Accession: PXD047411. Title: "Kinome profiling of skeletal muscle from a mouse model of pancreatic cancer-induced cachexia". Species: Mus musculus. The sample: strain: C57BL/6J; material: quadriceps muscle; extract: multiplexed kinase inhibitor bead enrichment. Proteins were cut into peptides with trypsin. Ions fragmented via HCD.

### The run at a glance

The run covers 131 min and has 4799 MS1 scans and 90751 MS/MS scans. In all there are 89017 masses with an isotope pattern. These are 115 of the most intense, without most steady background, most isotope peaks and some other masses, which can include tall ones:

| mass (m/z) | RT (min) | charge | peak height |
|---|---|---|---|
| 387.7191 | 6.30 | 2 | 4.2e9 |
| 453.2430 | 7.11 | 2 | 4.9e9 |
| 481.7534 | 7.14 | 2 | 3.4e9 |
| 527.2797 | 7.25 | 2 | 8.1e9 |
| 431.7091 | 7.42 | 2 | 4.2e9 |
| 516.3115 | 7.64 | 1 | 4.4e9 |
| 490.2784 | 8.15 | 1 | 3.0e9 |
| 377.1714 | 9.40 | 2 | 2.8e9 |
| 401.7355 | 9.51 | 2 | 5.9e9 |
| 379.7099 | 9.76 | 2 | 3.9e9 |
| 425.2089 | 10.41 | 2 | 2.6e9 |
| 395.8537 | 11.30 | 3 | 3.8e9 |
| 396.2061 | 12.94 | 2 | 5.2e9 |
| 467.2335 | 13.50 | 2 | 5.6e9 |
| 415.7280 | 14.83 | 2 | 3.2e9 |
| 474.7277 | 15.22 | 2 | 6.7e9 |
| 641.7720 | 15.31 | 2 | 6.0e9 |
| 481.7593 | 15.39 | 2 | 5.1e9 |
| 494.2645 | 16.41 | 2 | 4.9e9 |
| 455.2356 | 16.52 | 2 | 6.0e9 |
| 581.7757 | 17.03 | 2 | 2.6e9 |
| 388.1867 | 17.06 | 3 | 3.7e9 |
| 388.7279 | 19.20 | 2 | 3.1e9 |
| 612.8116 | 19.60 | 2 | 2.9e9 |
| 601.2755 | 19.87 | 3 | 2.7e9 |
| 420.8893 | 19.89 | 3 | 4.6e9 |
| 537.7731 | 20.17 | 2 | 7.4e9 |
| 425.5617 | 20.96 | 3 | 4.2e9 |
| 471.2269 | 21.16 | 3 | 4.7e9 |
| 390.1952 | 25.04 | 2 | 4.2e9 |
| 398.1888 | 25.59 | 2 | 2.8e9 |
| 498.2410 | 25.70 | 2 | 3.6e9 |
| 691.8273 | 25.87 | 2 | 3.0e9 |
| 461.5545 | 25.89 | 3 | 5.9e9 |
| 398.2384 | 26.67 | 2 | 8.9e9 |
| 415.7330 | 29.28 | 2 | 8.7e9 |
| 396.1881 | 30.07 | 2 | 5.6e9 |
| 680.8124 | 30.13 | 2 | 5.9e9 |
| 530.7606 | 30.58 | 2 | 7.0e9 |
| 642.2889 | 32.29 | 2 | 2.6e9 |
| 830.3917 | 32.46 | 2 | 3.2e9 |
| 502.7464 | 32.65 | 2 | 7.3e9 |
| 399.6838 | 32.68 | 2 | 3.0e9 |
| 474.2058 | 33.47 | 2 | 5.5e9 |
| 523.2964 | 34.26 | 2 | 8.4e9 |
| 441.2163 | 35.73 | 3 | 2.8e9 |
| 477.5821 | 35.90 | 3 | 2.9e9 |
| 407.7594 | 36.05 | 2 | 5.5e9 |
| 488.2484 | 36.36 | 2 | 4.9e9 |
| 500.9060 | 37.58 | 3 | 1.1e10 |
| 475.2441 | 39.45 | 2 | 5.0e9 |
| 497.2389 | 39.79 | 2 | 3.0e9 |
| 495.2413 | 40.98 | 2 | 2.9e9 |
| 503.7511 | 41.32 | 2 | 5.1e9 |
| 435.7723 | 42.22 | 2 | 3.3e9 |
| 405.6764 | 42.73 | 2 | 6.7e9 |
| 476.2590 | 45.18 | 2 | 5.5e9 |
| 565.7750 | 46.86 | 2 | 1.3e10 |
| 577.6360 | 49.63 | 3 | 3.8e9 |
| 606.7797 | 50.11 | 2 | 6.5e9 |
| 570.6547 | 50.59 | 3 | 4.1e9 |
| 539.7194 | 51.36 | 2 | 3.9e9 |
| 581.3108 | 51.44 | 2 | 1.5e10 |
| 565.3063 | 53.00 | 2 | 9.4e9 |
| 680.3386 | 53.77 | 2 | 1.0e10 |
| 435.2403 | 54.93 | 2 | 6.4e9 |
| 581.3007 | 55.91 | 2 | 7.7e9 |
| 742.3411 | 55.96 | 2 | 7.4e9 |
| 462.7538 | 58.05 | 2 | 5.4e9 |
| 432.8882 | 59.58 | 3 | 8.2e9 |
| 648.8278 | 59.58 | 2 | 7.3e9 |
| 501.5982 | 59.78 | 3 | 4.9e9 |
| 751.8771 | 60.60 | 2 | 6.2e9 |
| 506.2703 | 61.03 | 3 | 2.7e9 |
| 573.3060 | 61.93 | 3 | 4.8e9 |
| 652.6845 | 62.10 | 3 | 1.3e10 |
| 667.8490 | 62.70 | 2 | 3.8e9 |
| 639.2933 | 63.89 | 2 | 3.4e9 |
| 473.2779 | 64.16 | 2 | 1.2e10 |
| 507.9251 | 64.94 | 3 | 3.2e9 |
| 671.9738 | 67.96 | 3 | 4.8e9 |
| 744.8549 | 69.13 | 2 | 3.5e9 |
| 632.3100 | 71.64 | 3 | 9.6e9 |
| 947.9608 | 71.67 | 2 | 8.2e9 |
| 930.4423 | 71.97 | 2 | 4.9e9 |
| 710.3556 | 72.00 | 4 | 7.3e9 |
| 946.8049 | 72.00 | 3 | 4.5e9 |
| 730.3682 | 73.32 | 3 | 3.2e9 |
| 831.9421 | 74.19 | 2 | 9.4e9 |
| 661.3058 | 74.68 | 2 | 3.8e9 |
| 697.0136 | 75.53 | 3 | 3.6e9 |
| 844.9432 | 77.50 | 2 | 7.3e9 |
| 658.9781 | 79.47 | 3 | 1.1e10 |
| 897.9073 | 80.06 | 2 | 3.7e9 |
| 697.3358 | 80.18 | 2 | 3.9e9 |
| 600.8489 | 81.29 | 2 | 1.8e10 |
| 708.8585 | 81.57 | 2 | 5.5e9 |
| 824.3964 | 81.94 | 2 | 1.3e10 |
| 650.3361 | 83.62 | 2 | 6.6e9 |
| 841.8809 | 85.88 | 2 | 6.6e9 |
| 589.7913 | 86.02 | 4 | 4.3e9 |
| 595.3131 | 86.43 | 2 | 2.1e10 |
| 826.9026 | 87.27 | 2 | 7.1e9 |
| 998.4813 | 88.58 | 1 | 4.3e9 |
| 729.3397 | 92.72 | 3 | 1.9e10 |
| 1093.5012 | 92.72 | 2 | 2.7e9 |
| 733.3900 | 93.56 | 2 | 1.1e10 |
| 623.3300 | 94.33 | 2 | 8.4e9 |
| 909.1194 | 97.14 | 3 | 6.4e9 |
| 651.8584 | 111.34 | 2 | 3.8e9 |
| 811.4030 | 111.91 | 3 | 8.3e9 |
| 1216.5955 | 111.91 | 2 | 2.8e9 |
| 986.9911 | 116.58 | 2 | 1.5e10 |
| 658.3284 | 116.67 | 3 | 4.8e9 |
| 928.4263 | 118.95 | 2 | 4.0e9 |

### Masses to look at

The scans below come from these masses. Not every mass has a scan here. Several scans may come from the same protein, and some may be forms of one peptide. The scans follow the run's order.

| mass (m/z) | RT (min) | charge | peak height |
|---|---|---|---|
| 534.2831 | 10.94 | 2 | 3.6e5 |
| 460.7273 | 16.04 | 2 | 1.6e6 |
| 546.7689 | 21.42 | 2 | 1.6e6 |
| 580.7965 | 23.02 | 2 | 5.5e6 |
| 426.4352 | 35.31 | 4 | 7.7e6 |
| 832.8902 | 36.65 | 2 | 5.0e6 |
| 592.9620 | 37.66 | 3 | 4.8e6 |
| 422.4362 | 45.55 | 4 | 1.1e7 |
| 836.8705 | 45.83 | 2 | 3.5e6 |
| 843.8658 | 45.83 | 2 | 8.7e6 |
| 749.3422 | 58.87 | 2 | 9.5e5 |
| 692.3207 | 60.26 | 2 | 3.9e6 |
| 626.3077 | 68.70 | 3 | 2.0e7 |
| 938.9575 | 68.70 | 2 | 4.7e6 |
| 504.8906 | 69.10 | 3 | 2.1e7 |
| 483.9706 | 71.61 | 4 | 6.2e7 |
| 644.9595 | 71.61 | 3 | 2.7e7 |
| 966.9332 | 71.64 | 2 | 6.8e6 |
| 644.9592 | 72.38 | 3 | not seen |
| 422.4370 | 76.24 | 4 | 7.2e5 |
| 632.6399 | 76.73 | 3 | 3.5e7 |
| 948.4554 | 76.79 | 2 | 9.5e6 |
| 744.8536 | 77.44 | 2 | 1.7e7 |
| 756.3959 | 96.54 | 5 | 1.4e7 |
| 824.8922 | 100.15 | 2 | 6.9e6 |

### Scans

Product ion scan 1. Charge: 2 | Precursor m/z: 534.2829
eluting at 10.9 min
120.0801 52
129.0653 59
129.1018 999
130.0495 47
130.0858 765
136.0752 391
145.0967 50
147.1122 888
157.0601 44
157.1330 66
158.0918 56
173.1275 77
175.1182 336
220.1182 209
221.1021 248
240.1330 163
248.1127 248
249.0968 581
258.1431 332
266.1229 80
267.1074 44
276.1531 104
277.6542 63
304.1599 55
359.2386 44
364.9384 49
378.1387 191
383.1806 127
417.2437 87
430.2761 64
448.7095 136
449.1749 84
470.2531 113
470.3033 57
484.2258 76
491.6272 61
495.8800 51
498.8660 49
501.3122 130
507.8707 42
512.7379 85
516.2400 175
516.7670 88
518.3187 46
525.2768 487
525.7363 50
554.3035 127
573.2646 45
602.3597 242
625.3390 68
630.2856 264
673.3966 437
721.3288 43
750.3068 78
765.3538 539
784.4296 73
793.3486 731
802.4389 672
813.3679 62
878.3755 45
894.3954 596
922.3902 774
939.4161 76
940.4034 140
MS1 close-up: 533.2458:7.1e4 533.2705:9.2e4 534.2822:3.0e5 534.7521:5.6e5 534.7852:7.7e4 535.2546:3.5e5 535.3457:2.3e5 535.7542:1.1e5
Peak identities:
y1-NH3	158.0918
y1	175.1182
b2-H2O	248.1127
b2-NH3	249.0968
b2	266.1229
y3	359.2386
b3-NH3	378.1387
y4	430.2761
b4-NH3	449.1749
y9++	470.2531
y5	501.3122
p-H2O++	525.2768
y6	602.3597
y7	673.3966
y8-H2O	784.4296
y8	802.4389
Call: QHEATAAALR [near certain]
From: Myosin-4 (Myh4, Q5SX39) (or a close relative)

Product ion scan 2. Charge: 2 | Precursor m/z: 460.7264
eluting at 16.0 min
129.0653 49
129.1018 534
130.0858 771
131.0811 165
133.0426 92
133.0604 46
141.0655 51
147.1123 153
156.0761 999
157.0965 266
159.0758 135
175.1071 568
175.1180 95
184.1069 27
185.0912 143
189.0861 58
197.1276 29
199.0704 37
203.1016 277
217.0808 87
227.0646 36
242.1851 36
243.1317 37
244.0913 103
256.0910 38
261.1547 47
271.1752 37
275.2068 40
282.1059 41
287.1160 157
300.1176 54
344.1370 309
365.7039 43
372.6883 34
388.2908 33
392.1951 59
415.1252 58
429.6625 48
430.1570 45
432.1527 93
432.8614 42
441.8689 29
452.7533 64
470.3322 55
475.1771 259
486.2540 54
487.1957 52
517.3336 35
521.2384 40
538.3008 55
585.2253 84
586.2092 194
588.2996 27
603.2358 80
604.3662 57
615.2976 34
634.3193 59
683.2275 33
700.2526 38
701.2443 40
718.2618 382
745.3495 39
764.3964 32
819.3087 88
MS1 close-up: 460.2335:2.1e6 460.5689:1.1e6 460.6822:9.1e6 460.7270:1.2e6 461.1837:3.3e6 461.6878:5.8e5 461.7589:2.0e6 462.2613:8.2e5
Peak identities:
y1-H2O	129.1018
y1-NH3	130.0858
a2	131.0811
b2-H2O	141.0655
y1	147.1123
b2	159.0758
y2	261.1547
y6-H2O++	372.6883
y3	392.1951
y4	521.2384
y5	634.3193
y6-NH3	745.3495
Call: SAQIEMNK [near certain]
From: Myosin-4 (Myh4, Q5SX39) (or a close relative)

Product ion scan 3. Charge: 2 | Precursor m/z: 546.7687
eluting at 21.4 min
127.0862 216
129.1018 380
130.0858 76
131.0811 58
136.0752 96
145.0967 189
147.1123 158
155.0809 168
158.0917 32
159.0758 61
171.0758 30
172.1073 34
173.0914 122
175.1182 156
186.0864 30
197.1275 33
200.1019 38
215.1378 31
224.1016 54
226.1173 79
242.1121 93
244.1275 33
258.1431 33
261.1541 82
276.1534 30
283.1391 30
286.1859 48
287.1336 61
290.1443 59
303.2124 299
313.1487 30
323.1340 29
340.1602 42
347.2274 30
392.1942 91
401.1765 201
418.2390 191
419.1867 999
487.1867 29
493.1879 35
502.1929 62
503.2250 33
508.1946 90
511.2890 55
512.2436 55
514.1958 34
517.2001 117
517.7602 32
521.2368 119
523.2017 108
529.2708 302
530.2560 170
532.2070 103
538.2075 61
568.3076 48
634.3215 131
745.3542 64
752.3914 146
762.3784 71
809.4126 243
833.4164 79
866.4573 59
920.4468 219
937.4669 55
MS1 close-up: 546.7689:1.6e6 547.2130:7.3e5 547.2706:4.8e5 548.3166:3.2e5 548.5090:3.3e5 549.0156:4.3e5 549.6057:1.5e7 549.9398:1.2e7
Against scan 2, the neutral mass is about 172.08 Da heavier. The peaks in common include scan 2's y1, y2, y3, y4 and y5.
Peak identities:
y1-H2O	129.1018
y1-NH3	130.0858
a2	145.0967
y1	147.1123
b2-H2O	155.0809
b2	173.0914
b3-H2O	242.1121
y2-NH3	244.1275
y2	261.1541
int. SAQ	287.1336
b4-H2O	313.1487
y3	392.1942
y4-H2O	503.2250
y4	521.2368
y5	634.3215
y6-NH3	745.3542
y6	762.3784
y7	833.4164
y8	920.4468
Call: ATSAQIEMNK [near certain]
From: Myosin-4 (Myh4, Q5SX39) (or a close relative)

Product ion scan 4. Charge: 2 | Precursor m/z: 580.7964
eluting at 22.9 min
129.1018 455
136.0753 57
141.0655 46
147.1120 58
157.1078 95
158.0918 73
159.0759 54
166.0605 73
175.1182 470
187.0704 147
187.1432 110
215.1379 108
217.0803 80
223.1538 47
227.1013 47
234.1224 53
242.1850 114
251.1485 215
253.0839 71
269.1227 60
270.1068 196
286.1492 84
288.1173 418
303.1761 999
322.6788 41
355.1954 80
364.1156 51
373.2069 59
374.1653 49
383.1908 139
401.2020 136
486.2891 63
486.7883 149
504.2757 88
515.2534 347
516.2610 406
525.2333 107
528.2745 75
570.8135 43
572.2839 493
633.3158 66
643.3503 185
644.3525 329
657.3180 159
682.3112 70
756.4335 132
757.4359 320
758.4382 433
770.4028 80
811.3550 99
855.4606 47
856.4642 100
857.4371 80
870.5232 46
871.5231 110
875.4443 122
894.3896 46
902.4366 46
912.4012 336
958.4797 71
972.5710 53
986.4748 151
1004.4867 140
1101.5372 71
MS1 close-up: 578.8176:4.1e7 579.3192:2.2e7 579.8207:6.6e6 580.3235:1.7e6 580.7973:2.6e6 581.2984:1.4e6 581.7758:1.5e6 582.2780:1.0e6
Peak identities:
y1-H2O	157.1078
y1-NH3	158.0918
y1	175.1182
b2-NH3	269.1227
b2	286.1492
y3-NH3	374.1653
y4	504.2757
b4	528.2745
p-NH3++	572.2839
y5	633.3158
b5	657.3180
b6	770.4028
b7	857.4371
y7	875.4443
a8	958.4797
b8	986.4748
y8	1004.4867
Call: RELEELSER [toss-up]; else RELEEISER [toss-up]
These differ only by I and L, which have the same mass.
From: Myosin-4 (Myh4, Q5SX39) (or a close relative)

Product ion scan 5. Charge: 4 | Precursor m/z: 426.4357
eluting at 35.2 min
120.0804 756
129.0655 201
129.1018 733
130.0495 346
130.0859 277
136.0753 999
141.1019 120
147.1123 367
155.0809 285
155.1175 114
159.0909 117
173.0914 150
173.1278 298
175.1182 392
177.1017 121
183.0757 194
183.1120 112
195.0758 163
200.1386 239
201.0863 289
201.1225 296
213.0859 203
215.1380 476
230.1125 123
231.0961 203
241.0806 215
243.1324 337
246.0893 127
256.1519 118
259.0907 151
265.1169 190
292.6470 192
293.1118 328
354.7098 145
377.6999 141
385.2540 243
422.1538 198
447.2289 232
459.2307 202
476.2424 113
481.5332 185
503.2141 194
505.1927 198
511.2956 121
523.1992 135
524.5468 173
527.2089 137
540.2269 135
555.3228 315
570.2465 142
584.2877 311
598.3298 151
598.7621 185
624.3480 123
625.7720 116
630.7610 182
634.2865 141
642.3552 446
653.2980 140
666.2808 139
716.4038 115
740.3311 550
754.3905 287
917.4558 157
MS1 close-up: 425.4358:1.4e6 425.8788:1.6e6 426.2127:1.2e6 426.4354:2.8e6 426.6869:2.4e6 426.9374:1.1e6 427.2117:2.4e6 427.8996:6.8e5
Peak identities: none
Call: unknown

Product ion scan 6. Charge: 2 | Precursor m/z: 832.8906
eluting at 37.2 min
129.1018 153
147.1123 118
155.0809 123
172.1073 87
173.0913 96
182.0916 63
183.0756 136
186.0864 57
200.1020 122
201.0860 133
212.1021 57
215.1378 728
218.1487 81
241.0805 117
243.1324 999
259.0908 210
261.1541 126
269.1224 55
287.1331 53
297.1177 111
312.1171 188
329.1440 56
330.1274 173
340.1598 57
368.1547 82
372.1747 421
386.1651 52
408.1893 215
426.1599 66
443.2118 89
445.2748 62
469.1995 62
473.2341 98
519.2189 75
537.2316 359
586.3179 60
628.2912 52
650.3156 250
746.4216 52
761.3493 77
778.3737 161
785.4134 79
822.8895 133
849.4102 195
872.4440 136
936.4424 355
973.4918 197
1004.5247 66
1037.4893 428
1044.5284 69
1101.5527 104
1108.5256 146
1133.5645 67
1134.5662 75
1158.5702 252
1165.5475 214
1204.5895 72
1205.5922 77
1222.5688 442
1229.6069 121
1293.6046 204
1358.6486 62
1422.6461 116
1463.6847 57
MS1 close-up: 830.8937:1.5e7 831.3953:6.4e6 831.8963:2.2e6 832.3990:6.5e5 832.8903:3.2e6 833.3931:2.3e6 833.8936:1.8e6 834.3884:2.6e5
Peak identities:
y1-H2O	129.1018
y1	147.1123
int. AT-H2O	155.0809
int. AQ-CO	172.1073
int. AT	173.0913
int. EA-H2O	183.0756
int. AGG	186.0864
int. AQ	200.1020
int. EA	201.0860
a2	215.1378
int. EE-H2O	241.0805
b2	243.1324
int. EE	259.0908
y2	261.1541
int. SAQ-H2O	269.1224
int. SAQ	287.1331
int. EEA-H2O	312.1171
int. EEA	330.1274
b3	372.1747
y3	408.1893
b4	443.2118
y4-CH4SO	473.2341
y4-H2O	519.2189
y4	537.2316
y5-CH4SO	586.3179
b7	628.2912
y5	650.3156
y6-NH3	761.3493
y6	778.3737
y7-CH4SO	785.4134
y7	849.4102
y8-CH4SO	872.4440
y8	936.4424
y9-CH4SO	973.4918
y9	1037.4893
y10-CH4SO	1044.5284
y11-CH4SO	1101.5527
y10	1108.5256
y12-CH4SO	1158.5702
y11	1165.5475
y12	1222.5688
y13-CH4SO	1229.6069
y13	1293.6046
y14-CH4SO	1358.6486
y14	1422.6461
Call: LEEAGGATSAQIEM(+15.99)NK [near certain]
From: Myosin-4 (Myh4, Q5SX39) (or a close relative)

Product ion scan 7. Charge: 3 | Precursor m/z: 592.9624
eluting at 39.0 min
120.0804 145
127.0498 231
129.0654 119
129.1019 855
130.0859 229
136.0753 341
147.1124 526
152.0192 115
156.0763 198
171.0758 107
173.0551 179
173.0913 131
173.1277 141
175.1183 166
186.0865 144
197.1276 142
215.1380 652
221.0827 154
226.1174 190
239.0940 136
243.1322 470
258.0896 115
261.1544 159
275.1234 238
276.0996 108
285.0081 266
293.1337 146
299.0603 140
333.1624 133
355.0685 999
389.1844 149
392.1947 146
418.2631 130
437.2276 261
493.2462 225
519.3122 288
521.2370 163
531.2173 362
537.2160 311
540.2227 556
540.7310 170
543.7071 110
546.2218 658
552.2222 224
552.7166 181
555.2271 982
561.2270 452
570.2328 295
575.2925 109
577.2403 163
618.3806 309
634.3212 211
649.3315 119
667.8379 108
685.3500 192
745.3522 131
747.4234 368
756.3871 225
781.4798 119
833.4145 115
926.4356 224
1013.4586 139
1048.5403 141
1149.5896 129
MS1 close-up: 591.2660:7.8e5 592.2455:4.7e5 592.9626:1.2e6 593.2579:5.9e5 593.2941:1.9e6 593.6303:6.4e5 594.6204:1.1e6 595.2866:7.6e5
Against scan 6, this peptide measures about 112.10 Da heavier. Recurring here: scan 6's b2 and y1. Shifted by that mass: that scan's y4 to 649.3315 (y5 here), y8 to 1048.5403 (y9 here), y9 to 1149.5896 (y10 here).
Peak identities:
y1-H2O	129.1019
y1-NH3	130.0859
y1	147.1124
a2	215.1380
b2	243.1322
y7-NH3++	437.2276
y10++	575.2925
y5	649.3315
y13++	667.8379
y9	1048.5403
y10	1149.5896
Call: LEEAGGATSAQIEMNKK [very likely]
From: Myosin-4 (Myh4, Q5SX39) (or a close relative)

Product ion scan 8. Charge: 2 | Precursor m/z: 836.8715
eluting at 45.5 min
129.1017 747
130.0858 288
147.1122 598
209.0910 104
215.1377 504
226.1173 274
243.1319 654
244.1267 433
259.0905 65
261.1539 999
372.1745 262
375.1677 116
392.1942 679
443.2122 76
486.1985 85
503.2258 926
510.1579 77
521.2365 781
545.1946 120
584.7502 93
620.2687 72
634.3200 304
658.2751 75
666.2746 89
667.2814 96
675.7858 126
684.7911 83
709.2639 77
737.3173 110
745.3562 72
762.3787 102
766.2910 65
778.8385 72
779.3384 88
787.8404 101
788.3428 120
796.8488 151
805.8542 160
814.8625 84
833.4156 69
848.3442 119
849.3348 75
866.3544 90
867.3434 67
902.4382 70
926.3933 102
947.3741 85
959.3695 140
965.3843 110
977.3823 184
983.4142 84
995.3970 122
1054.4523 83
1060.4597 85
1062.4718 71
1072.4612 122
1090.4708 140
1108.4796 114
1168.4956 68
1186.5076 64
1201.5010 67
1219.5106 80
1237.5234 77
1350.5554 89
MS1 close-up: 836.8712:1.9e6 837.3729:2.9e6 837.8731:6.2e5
Peak identities: none
Call: no peptide assigned

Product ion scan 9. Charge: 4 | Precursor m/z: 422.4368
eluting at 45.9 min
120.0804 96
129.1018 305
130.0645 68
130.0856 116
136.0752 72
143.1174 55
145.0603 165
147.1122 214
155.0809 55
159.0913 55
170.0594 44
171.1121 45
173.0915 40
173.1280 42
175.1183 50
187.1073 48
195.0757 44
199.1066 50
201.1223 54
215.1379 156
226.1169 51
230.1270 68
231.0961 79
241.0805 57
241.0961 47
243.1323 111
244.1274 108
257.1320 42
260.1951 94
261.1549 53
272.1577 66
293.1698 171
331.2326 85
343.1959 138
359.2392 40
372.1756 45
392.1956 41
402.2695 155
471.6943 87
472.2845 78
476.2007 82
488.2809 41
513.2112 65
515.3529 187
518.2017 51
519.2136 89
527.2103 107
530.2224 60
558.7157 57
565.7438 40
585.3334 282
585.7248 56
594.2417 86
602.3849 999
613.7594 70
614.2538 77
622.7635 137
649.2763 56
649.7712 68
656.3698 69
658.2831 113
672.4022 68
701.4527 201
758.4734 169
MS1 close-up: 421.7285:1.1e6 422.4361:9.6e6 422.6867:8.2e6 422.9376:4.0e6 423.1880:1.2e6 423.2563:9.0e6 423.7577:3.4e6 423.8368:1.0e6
Relative to scan 6, this peptide measures about 21.95 Da heavier. Recurring here: scan 6's b2, b3, y1 and y2.
Peak identities:
y1-H2O	129.1018
y1-NH3	130.0856
y1	147.1122
a2	215.1379
b2	243.1323
y2-NH3	244.1274
y2	261.1549
b3	372.1756
y3	392.1956
y9++	530.2224
y10++	565.7438
y12-H2O++	613.7594
y12-NH3++	614.2538
y12++	622.7635
y13-H2O++	649.2763
y13-NH3++	649.7712
y13++	658.2831
Call: LEEAGGATSAQIEMNK and a calcium ion in place of two protons (+37.947 Da), position not fixed by the fragments [very likely]
From: Myosin-4 (Myh4, Q5SX39) (or a close relative)

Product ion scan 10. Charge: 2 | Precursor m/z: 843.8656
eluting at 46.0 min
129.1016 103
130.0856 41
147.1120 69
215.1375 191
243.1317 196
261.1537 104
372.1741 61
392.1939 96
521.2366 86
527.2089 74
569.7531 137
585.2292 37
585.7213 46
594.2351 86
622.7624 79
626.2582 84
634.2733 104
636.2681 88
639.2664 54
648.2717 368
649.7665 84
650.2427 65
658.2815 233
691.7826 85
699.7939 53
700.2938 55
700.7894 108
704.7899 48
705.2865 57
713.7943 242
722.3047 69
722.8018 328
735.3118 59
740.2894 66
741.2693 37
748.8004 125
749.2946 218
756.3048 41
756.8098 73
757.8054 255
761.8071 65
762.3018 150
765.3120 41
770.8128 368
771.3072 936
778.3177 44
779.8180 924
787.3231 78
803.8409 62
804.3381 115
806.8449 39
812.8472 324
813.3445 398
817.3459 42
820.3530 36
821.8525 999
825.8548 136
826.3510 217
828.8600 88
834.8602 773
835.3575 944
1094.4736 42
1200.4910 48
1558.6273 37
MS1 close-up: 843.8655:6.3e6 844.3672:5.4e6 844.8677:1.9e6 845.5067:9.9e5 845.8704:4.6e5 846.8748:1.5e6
Peak identities: none
Call: unknown

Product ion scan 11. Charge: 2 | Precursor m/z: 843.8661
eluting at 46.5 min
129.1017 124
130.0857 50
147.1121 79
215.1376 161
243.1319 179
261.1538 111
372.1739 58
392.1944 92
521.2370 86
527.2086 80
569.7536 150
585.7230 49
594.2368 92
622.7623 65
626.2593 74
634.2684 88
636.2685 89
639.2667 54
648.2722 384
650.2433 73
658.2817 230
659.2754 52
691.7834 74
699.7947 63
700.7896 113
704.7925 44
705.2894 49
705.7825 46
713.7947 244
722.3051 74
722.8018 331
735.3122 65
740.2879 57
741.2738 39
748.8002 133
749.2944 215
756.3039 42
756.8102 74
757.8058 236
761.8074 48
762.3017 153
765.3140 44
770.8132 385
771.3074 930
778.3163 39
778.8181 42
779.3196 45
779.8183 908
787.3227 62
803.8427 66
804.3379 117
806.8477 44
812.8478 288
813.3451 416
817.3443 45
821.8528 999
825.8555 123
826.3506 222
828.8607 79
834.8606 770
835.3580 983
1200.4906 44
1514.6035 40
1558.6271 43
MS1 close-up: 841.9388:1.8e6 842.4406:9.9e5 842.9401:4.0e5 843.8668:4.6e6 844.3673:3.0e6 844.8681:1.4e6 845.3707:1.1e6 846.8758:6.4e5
Peak identities: none
Call: unidentified

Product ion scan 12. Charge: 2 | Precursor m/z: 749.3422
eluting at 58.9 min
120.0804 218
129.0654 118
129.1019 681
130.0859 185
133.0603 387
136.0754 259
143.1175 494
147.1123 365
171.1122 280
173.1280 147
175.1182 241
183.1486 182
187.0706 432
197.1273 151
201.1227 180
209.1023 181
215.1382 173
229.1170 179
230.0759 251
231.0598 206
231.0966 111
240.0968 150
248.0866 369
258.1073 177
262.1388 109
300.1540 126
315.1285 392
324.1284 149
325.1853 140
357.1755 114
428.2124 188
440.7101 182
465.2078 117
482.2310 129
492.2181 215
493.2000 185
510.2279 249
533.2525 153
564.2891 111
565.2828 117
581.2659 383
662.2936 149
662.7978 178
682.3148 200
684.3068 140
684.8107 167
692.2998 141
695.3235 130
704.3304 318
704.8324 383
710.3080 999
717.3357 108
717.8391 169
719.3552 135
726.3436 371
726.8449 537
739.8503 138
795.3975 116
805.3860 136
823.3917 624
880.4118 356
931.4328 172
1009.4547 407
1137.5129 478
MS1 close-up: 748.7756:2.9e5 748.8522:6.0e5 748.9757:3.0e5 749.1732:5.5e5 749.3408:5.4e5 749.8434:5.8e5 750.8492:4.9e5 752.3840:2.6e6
Peak identities:
y1	133.0603
b2	209.1023
y2-H2O	230.0759
y2-NH3	231.0598
y2	248.0866
int. VAE	300.1540
int. GEQ	315.1285
b3	324.1284
int. QID	357.1755
int. LGEQ	428.2124
b9++	440.7101
a5	482.2310
b5-H2O	492.2181
b5	510.2279
b6	581.2659
a7	682.3148
b7-H2O	692.2998
b7	710.3080
a8	795.3975
b8-H2O	805.3860
b8	823.3917
b9	880.4118
b10	1009.4547
b11	1137.5129
Call: HADSVAELGEQIDN [near certain]
From: Myosin-4 (Myh4, Q5SX39) (or a close relative)

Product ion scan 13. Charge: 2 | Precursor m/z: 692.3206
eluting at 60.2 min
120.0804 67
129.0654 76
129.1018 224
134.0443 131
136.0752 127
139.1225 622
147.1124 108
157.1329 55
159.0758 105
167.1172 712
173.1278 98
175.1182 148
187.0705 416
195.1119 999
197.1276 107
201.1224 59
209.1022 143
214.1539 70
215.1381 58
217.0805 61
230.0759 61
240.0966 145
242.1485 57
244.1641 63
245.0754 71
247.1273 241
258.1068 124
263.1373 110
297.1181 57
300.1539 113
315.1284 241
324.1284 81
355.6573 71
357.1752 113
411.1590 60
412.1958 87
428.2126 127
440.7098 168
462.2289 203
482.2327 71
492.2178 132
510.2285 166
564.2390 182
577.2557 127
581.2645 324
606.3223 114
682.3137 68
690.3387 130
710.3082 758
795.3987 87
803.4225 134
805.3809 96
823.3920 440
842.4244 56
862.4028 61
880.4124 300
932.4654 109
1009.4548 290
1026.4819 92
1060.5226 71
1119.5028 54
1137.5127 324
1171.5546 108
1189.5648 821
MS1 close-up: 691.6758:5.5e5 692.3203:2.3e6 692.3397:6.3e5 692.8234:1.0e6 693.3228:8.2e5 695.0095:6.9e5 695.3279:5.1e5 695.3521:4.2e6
Against scan 12, this peptide measures about 114.04 Da lighter. Recurring here: scan 12's b5, b6, b7, b8, b9, b9++, b10 and b11. Shifted by that mass: scan 12's y2 to 134.0443 (y1 here).
Peak identities:
y1	134.0443
b2	209.1022
y2	247.1273
int. GEQ-H2O	297.1181
int. VAE	300.1539
int. GEQ	315.1284
b3	324.1284
b7++	355.6573
y3-H2O	357.1752
b4	411.1590
b8++	412.1958
int. LGEQ	428.2126
b9++	440.7098
a5	482.2327
b5-H2O	492.2178
b5	510.2285
b6	581.2645
a7	682.3137
b7	710.3082
a8	795.3987
b8-H2O	805.3809
b8	823.3920
b9-H2O	862.4028
b9	880.4124
b10	1009.4548
b11-H2O	1119.5028
b11	1137.5127
Call: HADSVAELGEQID [near certain]
From: Myosin-4 (Myh4, Q5SX39) (or a close relative)

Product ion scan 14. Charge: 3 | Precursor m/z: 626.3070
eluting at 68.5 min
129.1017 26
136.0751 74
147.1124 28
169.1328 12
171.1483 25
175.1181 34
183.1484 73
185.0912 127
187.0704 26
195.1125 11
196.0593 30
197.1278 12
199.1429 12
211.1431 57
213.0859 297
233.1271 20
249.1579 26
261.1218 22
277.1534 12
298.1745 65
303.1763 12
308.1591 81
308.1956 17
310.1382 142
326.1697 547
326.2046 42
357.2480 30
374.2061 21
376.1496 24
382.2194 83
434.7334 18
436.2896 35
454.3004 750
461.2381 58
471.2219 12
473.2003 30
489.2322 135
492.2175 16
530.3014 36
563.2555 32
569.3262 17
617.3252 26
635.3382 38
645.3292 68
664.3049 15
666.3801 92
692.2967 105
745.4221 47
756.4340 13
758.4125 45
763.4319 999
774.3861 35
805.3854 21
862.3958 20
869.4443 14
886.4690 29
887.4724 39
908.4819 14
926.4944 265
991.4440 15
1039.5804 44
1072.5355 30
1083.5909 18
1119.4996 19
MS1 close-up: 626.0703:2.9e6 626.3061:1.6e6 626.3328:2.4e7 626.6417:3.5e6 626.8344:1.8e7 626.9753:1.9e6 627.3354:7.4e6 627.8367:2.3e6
Peak identities:
y1	175.1181
y2	303.1763
y7-H2O++	434.7334
b5	492.2175
y4	530.3014
b6	563.2555
y5	645.3292
a7	664.3049
b7	692.2967
y6	758.4125
b8	805.3854
b9	862.3958
y7-NH3	869.4443
y7	886.4690
b10	991.4440
y9	1072.5355
b11	1119.4996
Call: HAD(-18.01)SVAELGEQIDNLQR [long shot]; else HADS(-18.01)VAELGEQIDNLQR [long shot]
Localization is not certain.
From: Myosin-4 (Myh4, Q5SX39) (or a close relative), if the peptide is right

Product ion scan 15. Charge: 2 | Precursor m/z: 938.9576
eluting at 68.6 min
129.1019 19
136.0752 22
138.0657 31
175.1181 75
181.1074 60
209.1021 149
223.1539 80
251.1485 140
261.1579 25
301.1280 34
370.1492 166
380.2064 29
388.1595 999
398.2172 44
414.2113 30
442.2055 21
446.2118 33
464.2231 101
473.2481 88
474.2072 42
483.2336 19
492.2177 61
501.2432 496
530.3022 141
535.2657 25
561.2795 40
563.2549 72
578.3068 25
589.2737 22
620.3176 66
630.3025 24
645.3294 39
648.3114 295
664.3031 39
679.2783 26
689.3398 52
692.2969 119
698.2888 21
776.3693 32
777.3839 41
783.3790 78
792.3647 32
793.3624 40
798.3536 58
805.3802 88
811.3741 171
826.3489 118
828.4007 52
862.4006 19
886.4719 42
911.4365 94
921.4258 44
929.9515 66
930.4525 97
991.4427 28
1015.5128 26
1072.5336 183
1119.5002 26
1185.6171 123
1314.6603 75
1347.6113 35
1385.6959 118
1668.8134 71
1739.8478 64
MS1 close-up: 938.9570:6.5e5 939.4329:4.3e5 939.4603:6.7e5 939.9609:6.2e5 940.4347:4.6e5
Peak identities:
y1	175.1181
a2	181.1074
b2	209.1021
a5	464.2231
b5-H2O	474.2072
b5	492.2177
y4	530.3022
b6	563.2549
y5	645.3294
a7	664.3031
b7	692.2969
a8	777.3839
b8	805.3802
b9	862.4006
y7	886.4719
p-H2O++	929.9515
p-NH3++	930.4525
b10	991.4427
y8	1015.5128
y9	1072.5336
b11	1119.5002
y10	1185.6171
y11	1314.6603
b13	1347.6113
y12	1385.6959
y15	1668.8134
y16	1739.8478
Call: HAD(-18.01)SVAELGEQIDNLQR [toss-up]; else HADS(-18.01)VAELGEQIDNLQR [long shot]
Localization is not certain.
From: Myosin-4 (Myh4, Q5SX39) (or a close relative)

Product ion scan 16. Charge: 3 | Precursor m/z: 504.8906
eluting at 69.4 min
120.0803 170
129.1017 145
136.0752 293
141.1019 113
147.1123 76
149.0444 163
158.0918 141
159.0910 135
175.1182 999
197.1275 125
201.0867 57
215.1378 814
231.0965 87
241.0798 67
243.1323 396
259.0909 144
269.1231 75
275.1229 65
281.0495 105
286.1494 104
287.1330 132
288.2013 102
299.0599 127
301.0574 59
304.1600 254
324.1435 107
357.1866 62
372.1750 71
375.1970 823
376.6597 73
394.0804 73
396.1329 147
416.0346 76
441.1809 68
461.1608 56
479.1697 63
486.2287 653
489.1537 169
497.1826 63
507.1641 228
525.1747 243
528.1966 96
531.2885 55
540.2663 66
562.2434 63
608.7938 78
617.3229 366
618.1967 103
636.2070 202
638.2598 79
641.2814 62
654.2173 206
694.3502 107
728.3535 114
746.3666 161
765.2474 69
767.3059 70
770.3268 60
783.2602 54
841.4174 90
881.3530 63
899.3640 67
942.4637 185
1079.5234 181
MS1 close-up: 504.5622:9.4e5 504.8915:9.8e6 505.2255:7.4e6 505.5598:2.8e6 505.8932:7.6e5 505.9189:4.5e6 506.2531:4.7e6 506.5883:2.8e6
Peak identities:
y1-NH3	158.0918
y1	175.1182
int. AE	201.0867
a2	215.1378
int. EE-CO	231.0965
int. EE-H2O	241.0798
b2	243.1323
int. EE	259.0909
y2-H2O	286.1494
y2-NH3	287.1330
y2	304.1600
y3-H2O	357.1866
b3	372.1750
y3	375.1970
y6-H2O++	376.6597
int. EIE(+23.96)	396.1329
y7-H2O++	441.1809
int. EEIE(+23.96)	525.1747
y4	528.1966
y9-H2O++	562.2434
y5	641.2814
y6	770.3268
y7-H2O	881.3530
y7	899.3640
Call: IEELEEEIEAER + an aluminium ion in place of three protons (+23.958 Da) (site open) [toss-up]; else IEELEEELEAER, carrying an aluminium ion in place of three protons (+23.958 Da) at an undetermined site [toss-up]
These differ only by I and L, which have the same mass.
From: Myosin-4 (Myh4, Q5SX39) (or a close relative)

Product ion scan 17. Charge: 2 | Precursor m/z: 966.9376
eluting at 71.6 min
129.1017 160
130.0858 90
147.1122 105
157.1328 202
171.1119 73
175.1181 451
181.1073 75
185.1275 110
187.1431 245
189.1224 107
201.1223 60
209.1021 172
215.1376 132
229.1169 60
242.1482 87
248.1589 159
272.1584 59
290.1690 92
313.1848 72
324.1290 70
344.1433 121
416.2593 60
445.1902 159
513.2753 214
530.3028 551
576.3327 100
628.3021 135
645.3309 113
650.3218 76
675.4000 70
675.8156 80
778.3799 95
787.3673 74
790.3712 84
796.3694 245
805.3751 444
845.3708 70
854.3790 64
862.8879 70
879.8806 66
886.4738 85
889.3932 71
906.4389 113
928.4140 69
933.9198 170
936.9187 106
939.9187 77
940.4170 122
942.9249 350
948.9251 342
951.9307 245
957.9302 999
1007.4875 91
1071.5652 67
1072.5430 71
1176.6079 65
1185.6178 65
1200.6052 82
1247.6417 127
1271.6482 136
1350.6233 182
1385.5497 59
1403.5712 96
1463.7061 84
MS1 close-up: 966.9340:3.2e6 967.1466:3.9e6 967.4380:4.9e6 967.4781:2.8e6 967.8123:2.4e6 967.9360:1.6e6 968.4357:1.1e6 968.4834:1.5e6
Peak identities:
int. VA	171.1119
y1	175.1181
a2	181.1073
int. ID-CO	201.1223
b2	209.1021
int. ID	229.1169
int. QI	242.1482
b3	324.1290
y3	416.2593
y4-NH3	513.2753
y4	530.3028
y5-NH3	628.3021
y5	645.3309
y14-H2O++	796.3694
y14++	805.3751
y15-NH3++	854.3790
y15++	862.8879
b16++	879.8806
y7	886.4738
y16-H2O++	889.3932
p-H2O++	957.9302
y9	1072.5430
y10	1185.6178
b13-H2O	1385.5497
b13	1403.5712
Call: HADSVAELGEQIDNLQR with a calcium ion in place of two protons (+37.947 Da); the site is not settled [very likely]
From: Myosin-4 (Myh4, Q5SX39) (or a close relative)

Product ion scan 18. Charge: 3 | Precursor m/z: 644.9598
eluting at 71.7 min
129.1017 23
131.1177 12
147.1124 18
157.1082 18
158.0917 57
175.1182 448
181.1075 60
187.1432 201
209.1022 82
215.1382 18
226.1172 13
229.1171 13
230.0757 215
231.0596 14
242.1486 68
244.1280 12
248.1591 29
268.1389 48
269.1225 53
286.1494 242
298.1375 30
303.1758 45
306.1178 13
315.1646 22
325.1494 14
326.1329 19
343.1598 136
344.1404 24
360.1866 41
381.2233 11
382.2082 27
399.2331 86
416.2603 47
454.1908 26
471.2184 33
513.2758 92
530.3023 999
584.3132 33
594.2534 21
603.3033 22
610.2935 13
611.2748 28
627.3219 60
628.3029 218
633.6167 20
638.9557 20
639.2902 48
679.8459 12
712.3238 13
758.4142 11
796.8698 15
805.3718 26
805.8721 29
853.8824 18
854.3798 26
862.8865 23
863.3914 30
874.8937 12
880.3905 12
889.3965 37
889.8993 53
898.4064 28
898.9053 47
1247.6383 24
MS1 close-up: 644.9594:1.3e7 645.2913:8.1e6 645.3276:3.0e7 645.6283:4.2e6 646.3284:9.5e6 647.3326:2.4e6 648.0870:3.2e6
Same neutral mass as scan 17, at another charge and at about the same time. Shared peaks include that scan's b2, y1, y3, y4, y14++ and y15++.
Peak identities:
y1-H2O	157.1082
y1-NH3	158.0917
y1	175.1182
a2	181.1075
b2	209.1022
int. ID	229.1171
int. DN	230.0757
int. QI	242.1486
y2-NH3	286.1494
y2	303.1758
b3-H2O	306.1178
int. IDN	343.1598
y3-NH3	399.2331
y3	416.2603
int. QIDN	471.2184
y4-NH3	513.2758
y4	530.3023
y5-H2O	627.3219
y5-NH3	628.3029
p-H2O+++	638.9557
p-NH3+++	639.2902
y12++	712.3238
y6	758.4142
y14++	805.3718
y14++ M+1	805.8721
y15-H2O++	853.8824
y15-NH3++	854.3798
y15++	862.8865
y15++ M+1	863.3914
y16-H2O++	889.3965
y16-NH3++	889.8993
y16++	898.4064
y16++ M+1	898.9053
Call: HADSVAELGEQIDNLQR, carrying a calcium ion in place of two protons (+37.947 Da) at an undetermined site [very likely]
From: Myosin-4 (Myh4, Q5SX39) (or a close relative)

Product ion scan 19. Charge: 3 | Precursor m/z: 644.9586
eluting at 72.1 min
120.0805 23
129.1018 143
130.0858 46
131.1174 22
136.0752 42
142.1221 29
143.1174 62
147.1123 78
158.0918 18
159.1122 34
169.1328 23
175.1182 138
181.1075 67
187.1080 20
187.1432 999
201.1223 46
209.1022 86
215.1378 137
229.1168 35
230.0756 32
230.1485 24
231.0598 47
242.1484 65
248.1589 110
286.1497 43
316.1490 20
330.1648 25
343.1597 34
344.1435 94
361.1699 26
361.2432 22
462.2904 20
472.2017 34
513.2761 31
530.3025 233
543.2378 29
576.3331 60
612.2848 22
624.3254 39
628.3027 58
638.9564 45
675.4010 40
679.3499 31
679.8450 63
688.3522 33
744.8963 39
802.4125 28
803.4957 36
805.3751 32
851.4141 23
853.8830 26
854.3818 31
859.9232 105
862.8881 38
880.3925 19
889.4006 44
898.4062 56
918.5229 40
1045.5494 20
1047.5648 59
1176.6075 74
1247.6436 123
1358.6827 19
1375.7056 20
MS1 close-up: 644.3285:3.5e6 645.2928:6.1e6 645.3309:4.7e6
Peak identities:
y1-NH3	158.0918
y1	175.1182
a2	181.1075
b2	209.1022
y2-NH3	286.1497
int. IDN	343.1597
y4-NH3	513.2761
y4	530.3025
y10++	612.2848
y5-NH3	628.3027
p-H2O+++	638.9564
y14++	805.3751
y15-H2O++	853.8830
y15-NH3++	854.3818
y15++	862.8881
y16-H2O++	889.4006
y16++	898.4062
Call: HADSVAELGEQIDNLQR and a calcium ion in place of two protons (+37.947 Da), position not fixed by the fragments [toss-up]
From: Myosin-4 (Myh4, Q5SX39) (or a close relative), if the peptide is right

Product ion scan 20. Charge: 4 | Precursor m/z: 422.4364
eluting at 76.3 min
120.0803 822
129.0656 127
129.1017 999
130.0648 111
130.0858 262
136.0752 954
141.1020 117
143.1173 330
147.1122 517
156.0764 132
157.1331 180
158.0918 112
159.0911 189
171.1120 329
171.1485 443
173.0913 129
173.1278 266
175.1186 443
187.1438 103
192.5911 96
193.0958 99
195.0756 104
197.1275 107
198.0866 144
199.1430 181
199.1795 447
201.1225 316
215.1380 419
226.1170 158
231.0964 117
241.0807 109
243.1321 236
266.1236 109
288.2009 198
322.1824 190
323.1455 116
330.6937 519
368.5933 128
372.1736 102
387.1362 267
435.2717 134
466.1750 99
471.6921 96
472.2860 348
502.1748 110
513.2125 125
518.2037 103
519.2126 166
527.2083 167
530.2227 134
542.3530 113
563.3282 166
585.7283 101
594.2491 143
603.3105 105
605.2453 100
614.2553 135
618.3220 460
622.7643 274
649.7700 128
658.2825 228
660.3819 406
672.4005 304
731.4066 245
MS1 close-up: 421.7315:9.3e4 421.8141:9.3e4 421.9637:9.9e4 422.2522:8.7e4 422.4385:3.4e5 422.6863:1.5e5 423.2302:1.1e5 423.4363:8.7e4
Peak identities:
y1-H2O	129.1017
y1-NH3	130.0858
y1	147.1122
a2	215.1380
b2	243.1321
b3	372.1736
y9++	530.2227
y11-NH3++	585.7283
y11++	594.2491
y12-NH3++	614.2553
y12++	622.7643
y13-NH3++	649.7700
y13++	658.2825
Call: LEEAGGATSAQIEMNK and a calcium ion in place of two protons (+37.947 Da), position not fixed by the fragments [toss-up]
From: Myosin-4 (Myh4, Q5SX39) (or a close relative), if the peptide is right

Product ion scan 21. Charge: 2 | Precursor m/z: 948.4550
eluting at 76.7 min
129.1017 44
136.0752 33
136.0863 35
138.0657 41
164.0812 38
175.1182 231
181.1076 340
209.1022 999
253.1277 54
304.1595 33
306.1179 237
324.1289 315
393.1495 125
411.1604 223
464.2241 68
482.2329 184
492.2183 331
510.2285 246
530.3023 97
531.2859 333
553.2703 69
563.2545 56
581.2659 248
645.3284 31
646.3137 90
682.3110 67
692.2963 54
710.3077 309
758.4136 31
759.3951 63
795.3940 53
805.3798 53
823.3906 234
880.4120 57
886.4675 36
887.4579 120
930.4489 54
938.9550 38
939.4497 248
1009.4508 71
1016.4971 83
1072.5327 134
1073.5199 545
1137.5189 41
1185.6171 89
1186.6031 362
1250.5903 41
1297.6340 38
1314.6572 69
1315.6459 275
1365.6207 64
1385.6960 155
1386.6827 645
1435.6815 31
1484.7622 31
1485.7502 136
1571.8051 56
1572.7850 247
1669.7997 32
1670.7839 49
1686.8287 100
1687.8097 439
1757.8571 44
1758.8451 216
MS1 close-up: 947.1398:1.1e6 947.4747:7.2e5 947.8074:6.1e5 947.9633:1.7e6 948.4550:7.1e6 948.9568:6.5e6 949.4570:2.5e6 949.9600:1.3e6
Against scan 17, the neutral mass is about 36.97 Da lighter. The peaks in common include that scan's b2, b3 and y1.
Peak identities:
y1	175.1182
a2	181.1076
b2	209.1022
y2	304.1595
b3-H2O	306.1179
b3	324.1289
b4-H2O	393.1495
b4	411.1604
a5	482.2329
b5-H2O	492.2183
b5	510.2285
y4	531.2859
a6	553.2703
b6-H2O	563.2545
b6	581.2659
y5	646.3137
a7	682.3110
b7-H2O	692.2963
b7	710.3077
y6	759.3951
a8	795.3940
b8-H2O	805.3798
b8	823.3906
b9	880.4120
y7	887.4579
p-H2O++	939.4497
b10	1009.4508
y8	1016.4971
y9	1073.5199
b11	1137.5189
y10	1186.6031
b12	1250.5903
y11-H2O	1297.6340
y11	1315.6459
b13	1365.6207
y12	1386.6827
y13	1485.7502
y14	1572.7850
y15-H2O	1669.7997
y15-NH3	1670.7839
y15	1687.8097
y16	1758.8451
Call: HADSVAELGEQIDNLQ(+0.98)R [very likely]
From: Myosin-4 (Myh4, Q5SX39) (or a close relative)

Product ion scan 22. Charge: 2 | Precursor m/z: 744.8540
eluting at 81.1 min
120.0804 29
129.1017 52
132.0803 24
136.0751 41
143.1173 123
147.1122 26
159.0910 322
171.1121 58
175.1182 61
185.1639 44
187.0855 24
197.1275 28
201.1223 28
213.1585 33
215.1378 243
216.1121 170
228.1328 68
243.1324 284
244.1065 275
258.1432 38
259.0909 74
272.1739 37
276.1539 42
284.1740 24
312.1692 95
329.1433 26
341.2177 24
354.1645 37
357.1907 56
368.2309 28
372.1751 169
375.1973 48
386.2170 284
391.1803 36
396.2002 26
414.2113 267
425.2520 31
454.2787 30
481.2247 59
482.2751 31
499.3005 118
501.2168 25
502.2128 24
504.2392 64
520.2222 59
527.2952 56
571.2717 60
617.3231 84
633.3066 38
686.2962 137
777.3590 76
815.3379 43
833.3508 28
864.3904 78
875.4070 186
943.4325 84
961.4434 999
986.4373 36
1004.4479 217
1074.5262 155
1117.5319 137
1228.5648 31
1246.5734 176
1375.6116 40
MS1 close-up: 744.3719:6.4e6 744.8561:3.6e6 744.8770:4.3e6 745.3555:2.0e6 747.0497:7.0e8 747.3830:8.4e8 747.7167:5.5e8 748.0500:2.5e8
Peak identities:
y1	175.1182
a2	215.1378
b2	243.1324
b3-H2O	354.1645
y3-H2O	357.1907
b3	372.1751
y3	375.1973
int. EELE	501.2168
y4	504.2392
y5	617.3231
y7	875.4070
y8-H2O	986.4373
y8	1004.4479
y9	1117.5319
y10-H2O	1228.5648
y10	1246.5734
y11	1375.6116
Call: IEELEEEIEAER [toss-up]; else IEELEEELEAER [toss-up]
These differ only by I and L, which have the same mass.
From: Myosin-4 (Myh4, Q5SX39) (or a close relative)
Likely co-fragmented peptide: GIGWIPSGSLEDEK [z=2] - y1 147.1122, b2 171.1121, b3 228.1328, y2 276.1539, y3 391.1803, b4 414.2113, y4 520.2222, b5 527.2952, y5 633.3066, y7 777.3590, y8 864.3904, y9 961.4434, y10 1074.5262

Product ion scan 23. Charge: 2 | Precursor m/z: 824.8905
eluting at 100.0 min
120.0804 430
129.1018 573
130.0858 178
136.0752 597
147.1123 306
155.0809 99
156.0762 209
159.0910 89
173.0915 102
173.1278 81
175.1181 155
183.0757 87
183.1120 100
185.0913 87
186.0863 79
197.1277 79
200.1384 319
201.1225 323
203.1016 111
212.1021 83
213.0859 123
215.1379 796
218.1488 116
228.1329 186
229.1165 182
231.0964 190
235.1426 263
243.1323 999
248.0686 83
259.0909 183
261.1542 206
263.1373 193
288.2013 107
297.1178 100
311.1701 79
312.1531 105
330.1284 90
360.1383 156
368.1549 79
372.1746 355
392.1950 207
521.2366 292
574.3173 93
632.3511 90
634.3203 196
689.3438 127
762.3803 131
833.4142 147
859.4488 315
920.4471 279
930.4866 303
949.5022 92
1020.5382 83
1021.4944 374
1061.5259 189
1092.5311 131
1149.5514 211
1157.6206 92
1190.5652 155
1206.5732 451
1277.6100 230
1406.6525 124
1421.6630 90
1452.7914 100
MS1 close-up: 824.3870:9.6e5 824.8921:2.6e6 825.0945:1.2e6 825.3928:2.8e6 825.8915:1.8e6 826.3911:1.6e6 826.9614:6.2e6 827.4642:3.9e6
Relative to scan 6, this peptide measures about 16.00 Da lighter. Shared peaks include scan 6's b2, b3, y1 and y2. Moved by the same mass: scan 6's y3 to 392.1950, y4 to 521.2366, y5 to 634.3203, y6 to 762.3803, y7 to 833.4142.
Peak identities:
y1-H2O	129.1018
y1-NH3	130.0858
y1	147.1123
int. AT-H2O	155.0809
int. AT	173.0915
int. AGG	186.0863
a2	215.1379
int. EE-CO	231.0964
b2	243.1323
int. EE	259.0909
y2	261.1542
int. EEA	330.1284
b3	372.1746
y3	392.1950
y4	521.2366
y5	634.3203
y6	762.3803
y7	833.4142
y8	920.4471
y9	1021.4944
y10	1092.5311
y11	1149.5514
y12	1206.5732
y13	1277.6100
y14	1406.6525
Call: LEEAGGATSAQIEMNK [near certain]
From: Myosin-4 (Myh4, Q5SX39) (or a close relative)
Likely co-fragmented peptide: NLTEEMAGLDENIAK [z=2] - y2 218.1488, b2 228.1329, y5 574.3173, y6 689.3438, y8 859.4488, y9 930.4866, y10 1061.5259, y11 1190.5652

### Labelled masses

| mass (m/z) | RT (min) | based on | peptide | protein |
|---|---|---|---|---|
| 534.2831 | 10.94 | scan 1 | QHEATAAALR | Myh4 (or a close relative) |
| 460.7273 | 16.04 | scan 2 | SAQIEMNK | Myh4 (or a close relative) |
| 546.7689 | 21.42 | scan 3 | ATSAQIEMNK | Myh4 (or a close relative) |
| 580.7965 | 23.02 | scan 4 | RELEELSER (I or L uncertain) | Myh4 (or a close relative) |
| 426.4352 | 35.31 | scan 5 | unknown | - |
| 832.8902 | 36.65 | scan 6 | LEEAGGATSAQIEM(+15.99)NK | Myh4 (or a close relative) |
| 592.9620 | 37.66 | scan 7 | LEEAGGATSAQIEMNKK | Myh4 (or a close relative) |
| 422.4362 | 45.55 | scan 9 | LEEAGGATSAQIEMNK + a calcium ion in place of two protons (+37.947 Da) (site open) | Myh4 (or a close relative) |
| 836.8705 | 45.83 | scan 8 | unknown | - |
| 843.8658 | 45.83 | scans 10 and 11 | unknown | - |
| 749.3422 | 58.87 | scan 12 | HADSVAELGEQIDN | Myh4 (or a close relative) |
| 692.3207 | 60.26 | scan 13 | HADSVAELGEQID | Myh4 (or a close relative) |
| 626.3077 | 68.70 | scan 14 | HAD(-18.01)SVAELGEQIDNLQR (only a guess) | Myh4 (or a close relative), if the peptide is right |
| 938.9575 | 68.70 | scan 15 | HAD(-18.01)SVAELGEQIDNLQR (site uncertain) | Myh4 (or a close relative) |
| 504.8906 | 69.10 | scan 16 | IEELEEEIEAER with an aluminium ion in place of three protons (+23.958 Da) (unlocalised) (I or L uncertain) | Myh4 (or a close relative) |
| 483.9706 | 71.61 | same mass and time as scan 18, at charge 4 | HADSVAELGEQIDNLQR, carrying a calcium ion in place of two protons (+37.947 Da) at an undetermined site | Myh4 (or a close relative) |
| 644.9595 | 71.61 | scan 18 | HADSVAELGEQIDNLQR, carrying a calcium ion in place of two protons (+37.947 Da) at an undetermined site | Myh4 (or a close relative) |
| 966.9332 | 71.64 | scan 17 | HADSVAELGEQIDNLQR with a calcium ion in place of two protons (+37.947 Da); the site is not settled | Myh4 (or a close relative) |
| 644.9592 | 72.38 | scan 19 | HADSVAELGEQIDNLQR plus a calcium ion in place of two protons (+37.947 Da), site not determined (only a guess) | Myh4 (or a close relative), if the peptide is right |
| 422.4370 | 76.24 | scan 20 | LEEAGGATSAQIEMNK, carrying a calcium ion in place of two protons (+37.947 Da) at an undetermined site (only a guess) | Myh4 (or a close relative), if the peptide is right |
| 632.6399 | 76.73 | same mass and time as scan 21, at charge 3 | HADSVAELGEQIDNLQ(+0.98)R | Myh4 (or a close relative) |
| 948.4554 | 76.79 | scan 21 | HADSVAELGEQIDNLQ(+0.98)R | Myh4 (or a close relative) |
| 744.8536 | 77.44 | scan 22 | IEELEEEIEAER (I or L uncertain) | Myh4 (or a close relative) |
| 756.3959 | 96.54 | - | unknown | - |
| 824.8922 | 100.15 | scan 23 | LEEAGGATSAQIEMNK | Myh4 (or a close relative) |

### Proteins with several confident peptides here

- Scans 1, 2, 3, 4, 6, 7, 9, 12, 13, 15, 16, 17, 18, 21, 22 and 23: 10 peptides of Myosin-4 (Myh4, Q5SX39). These scans cover residues 1119-1130, 1145-1170, 1188-1197 and 1200-1216 of its 1939 residues. Each could also come from a close relative. Scans 14, 19 and 20 may belong here too.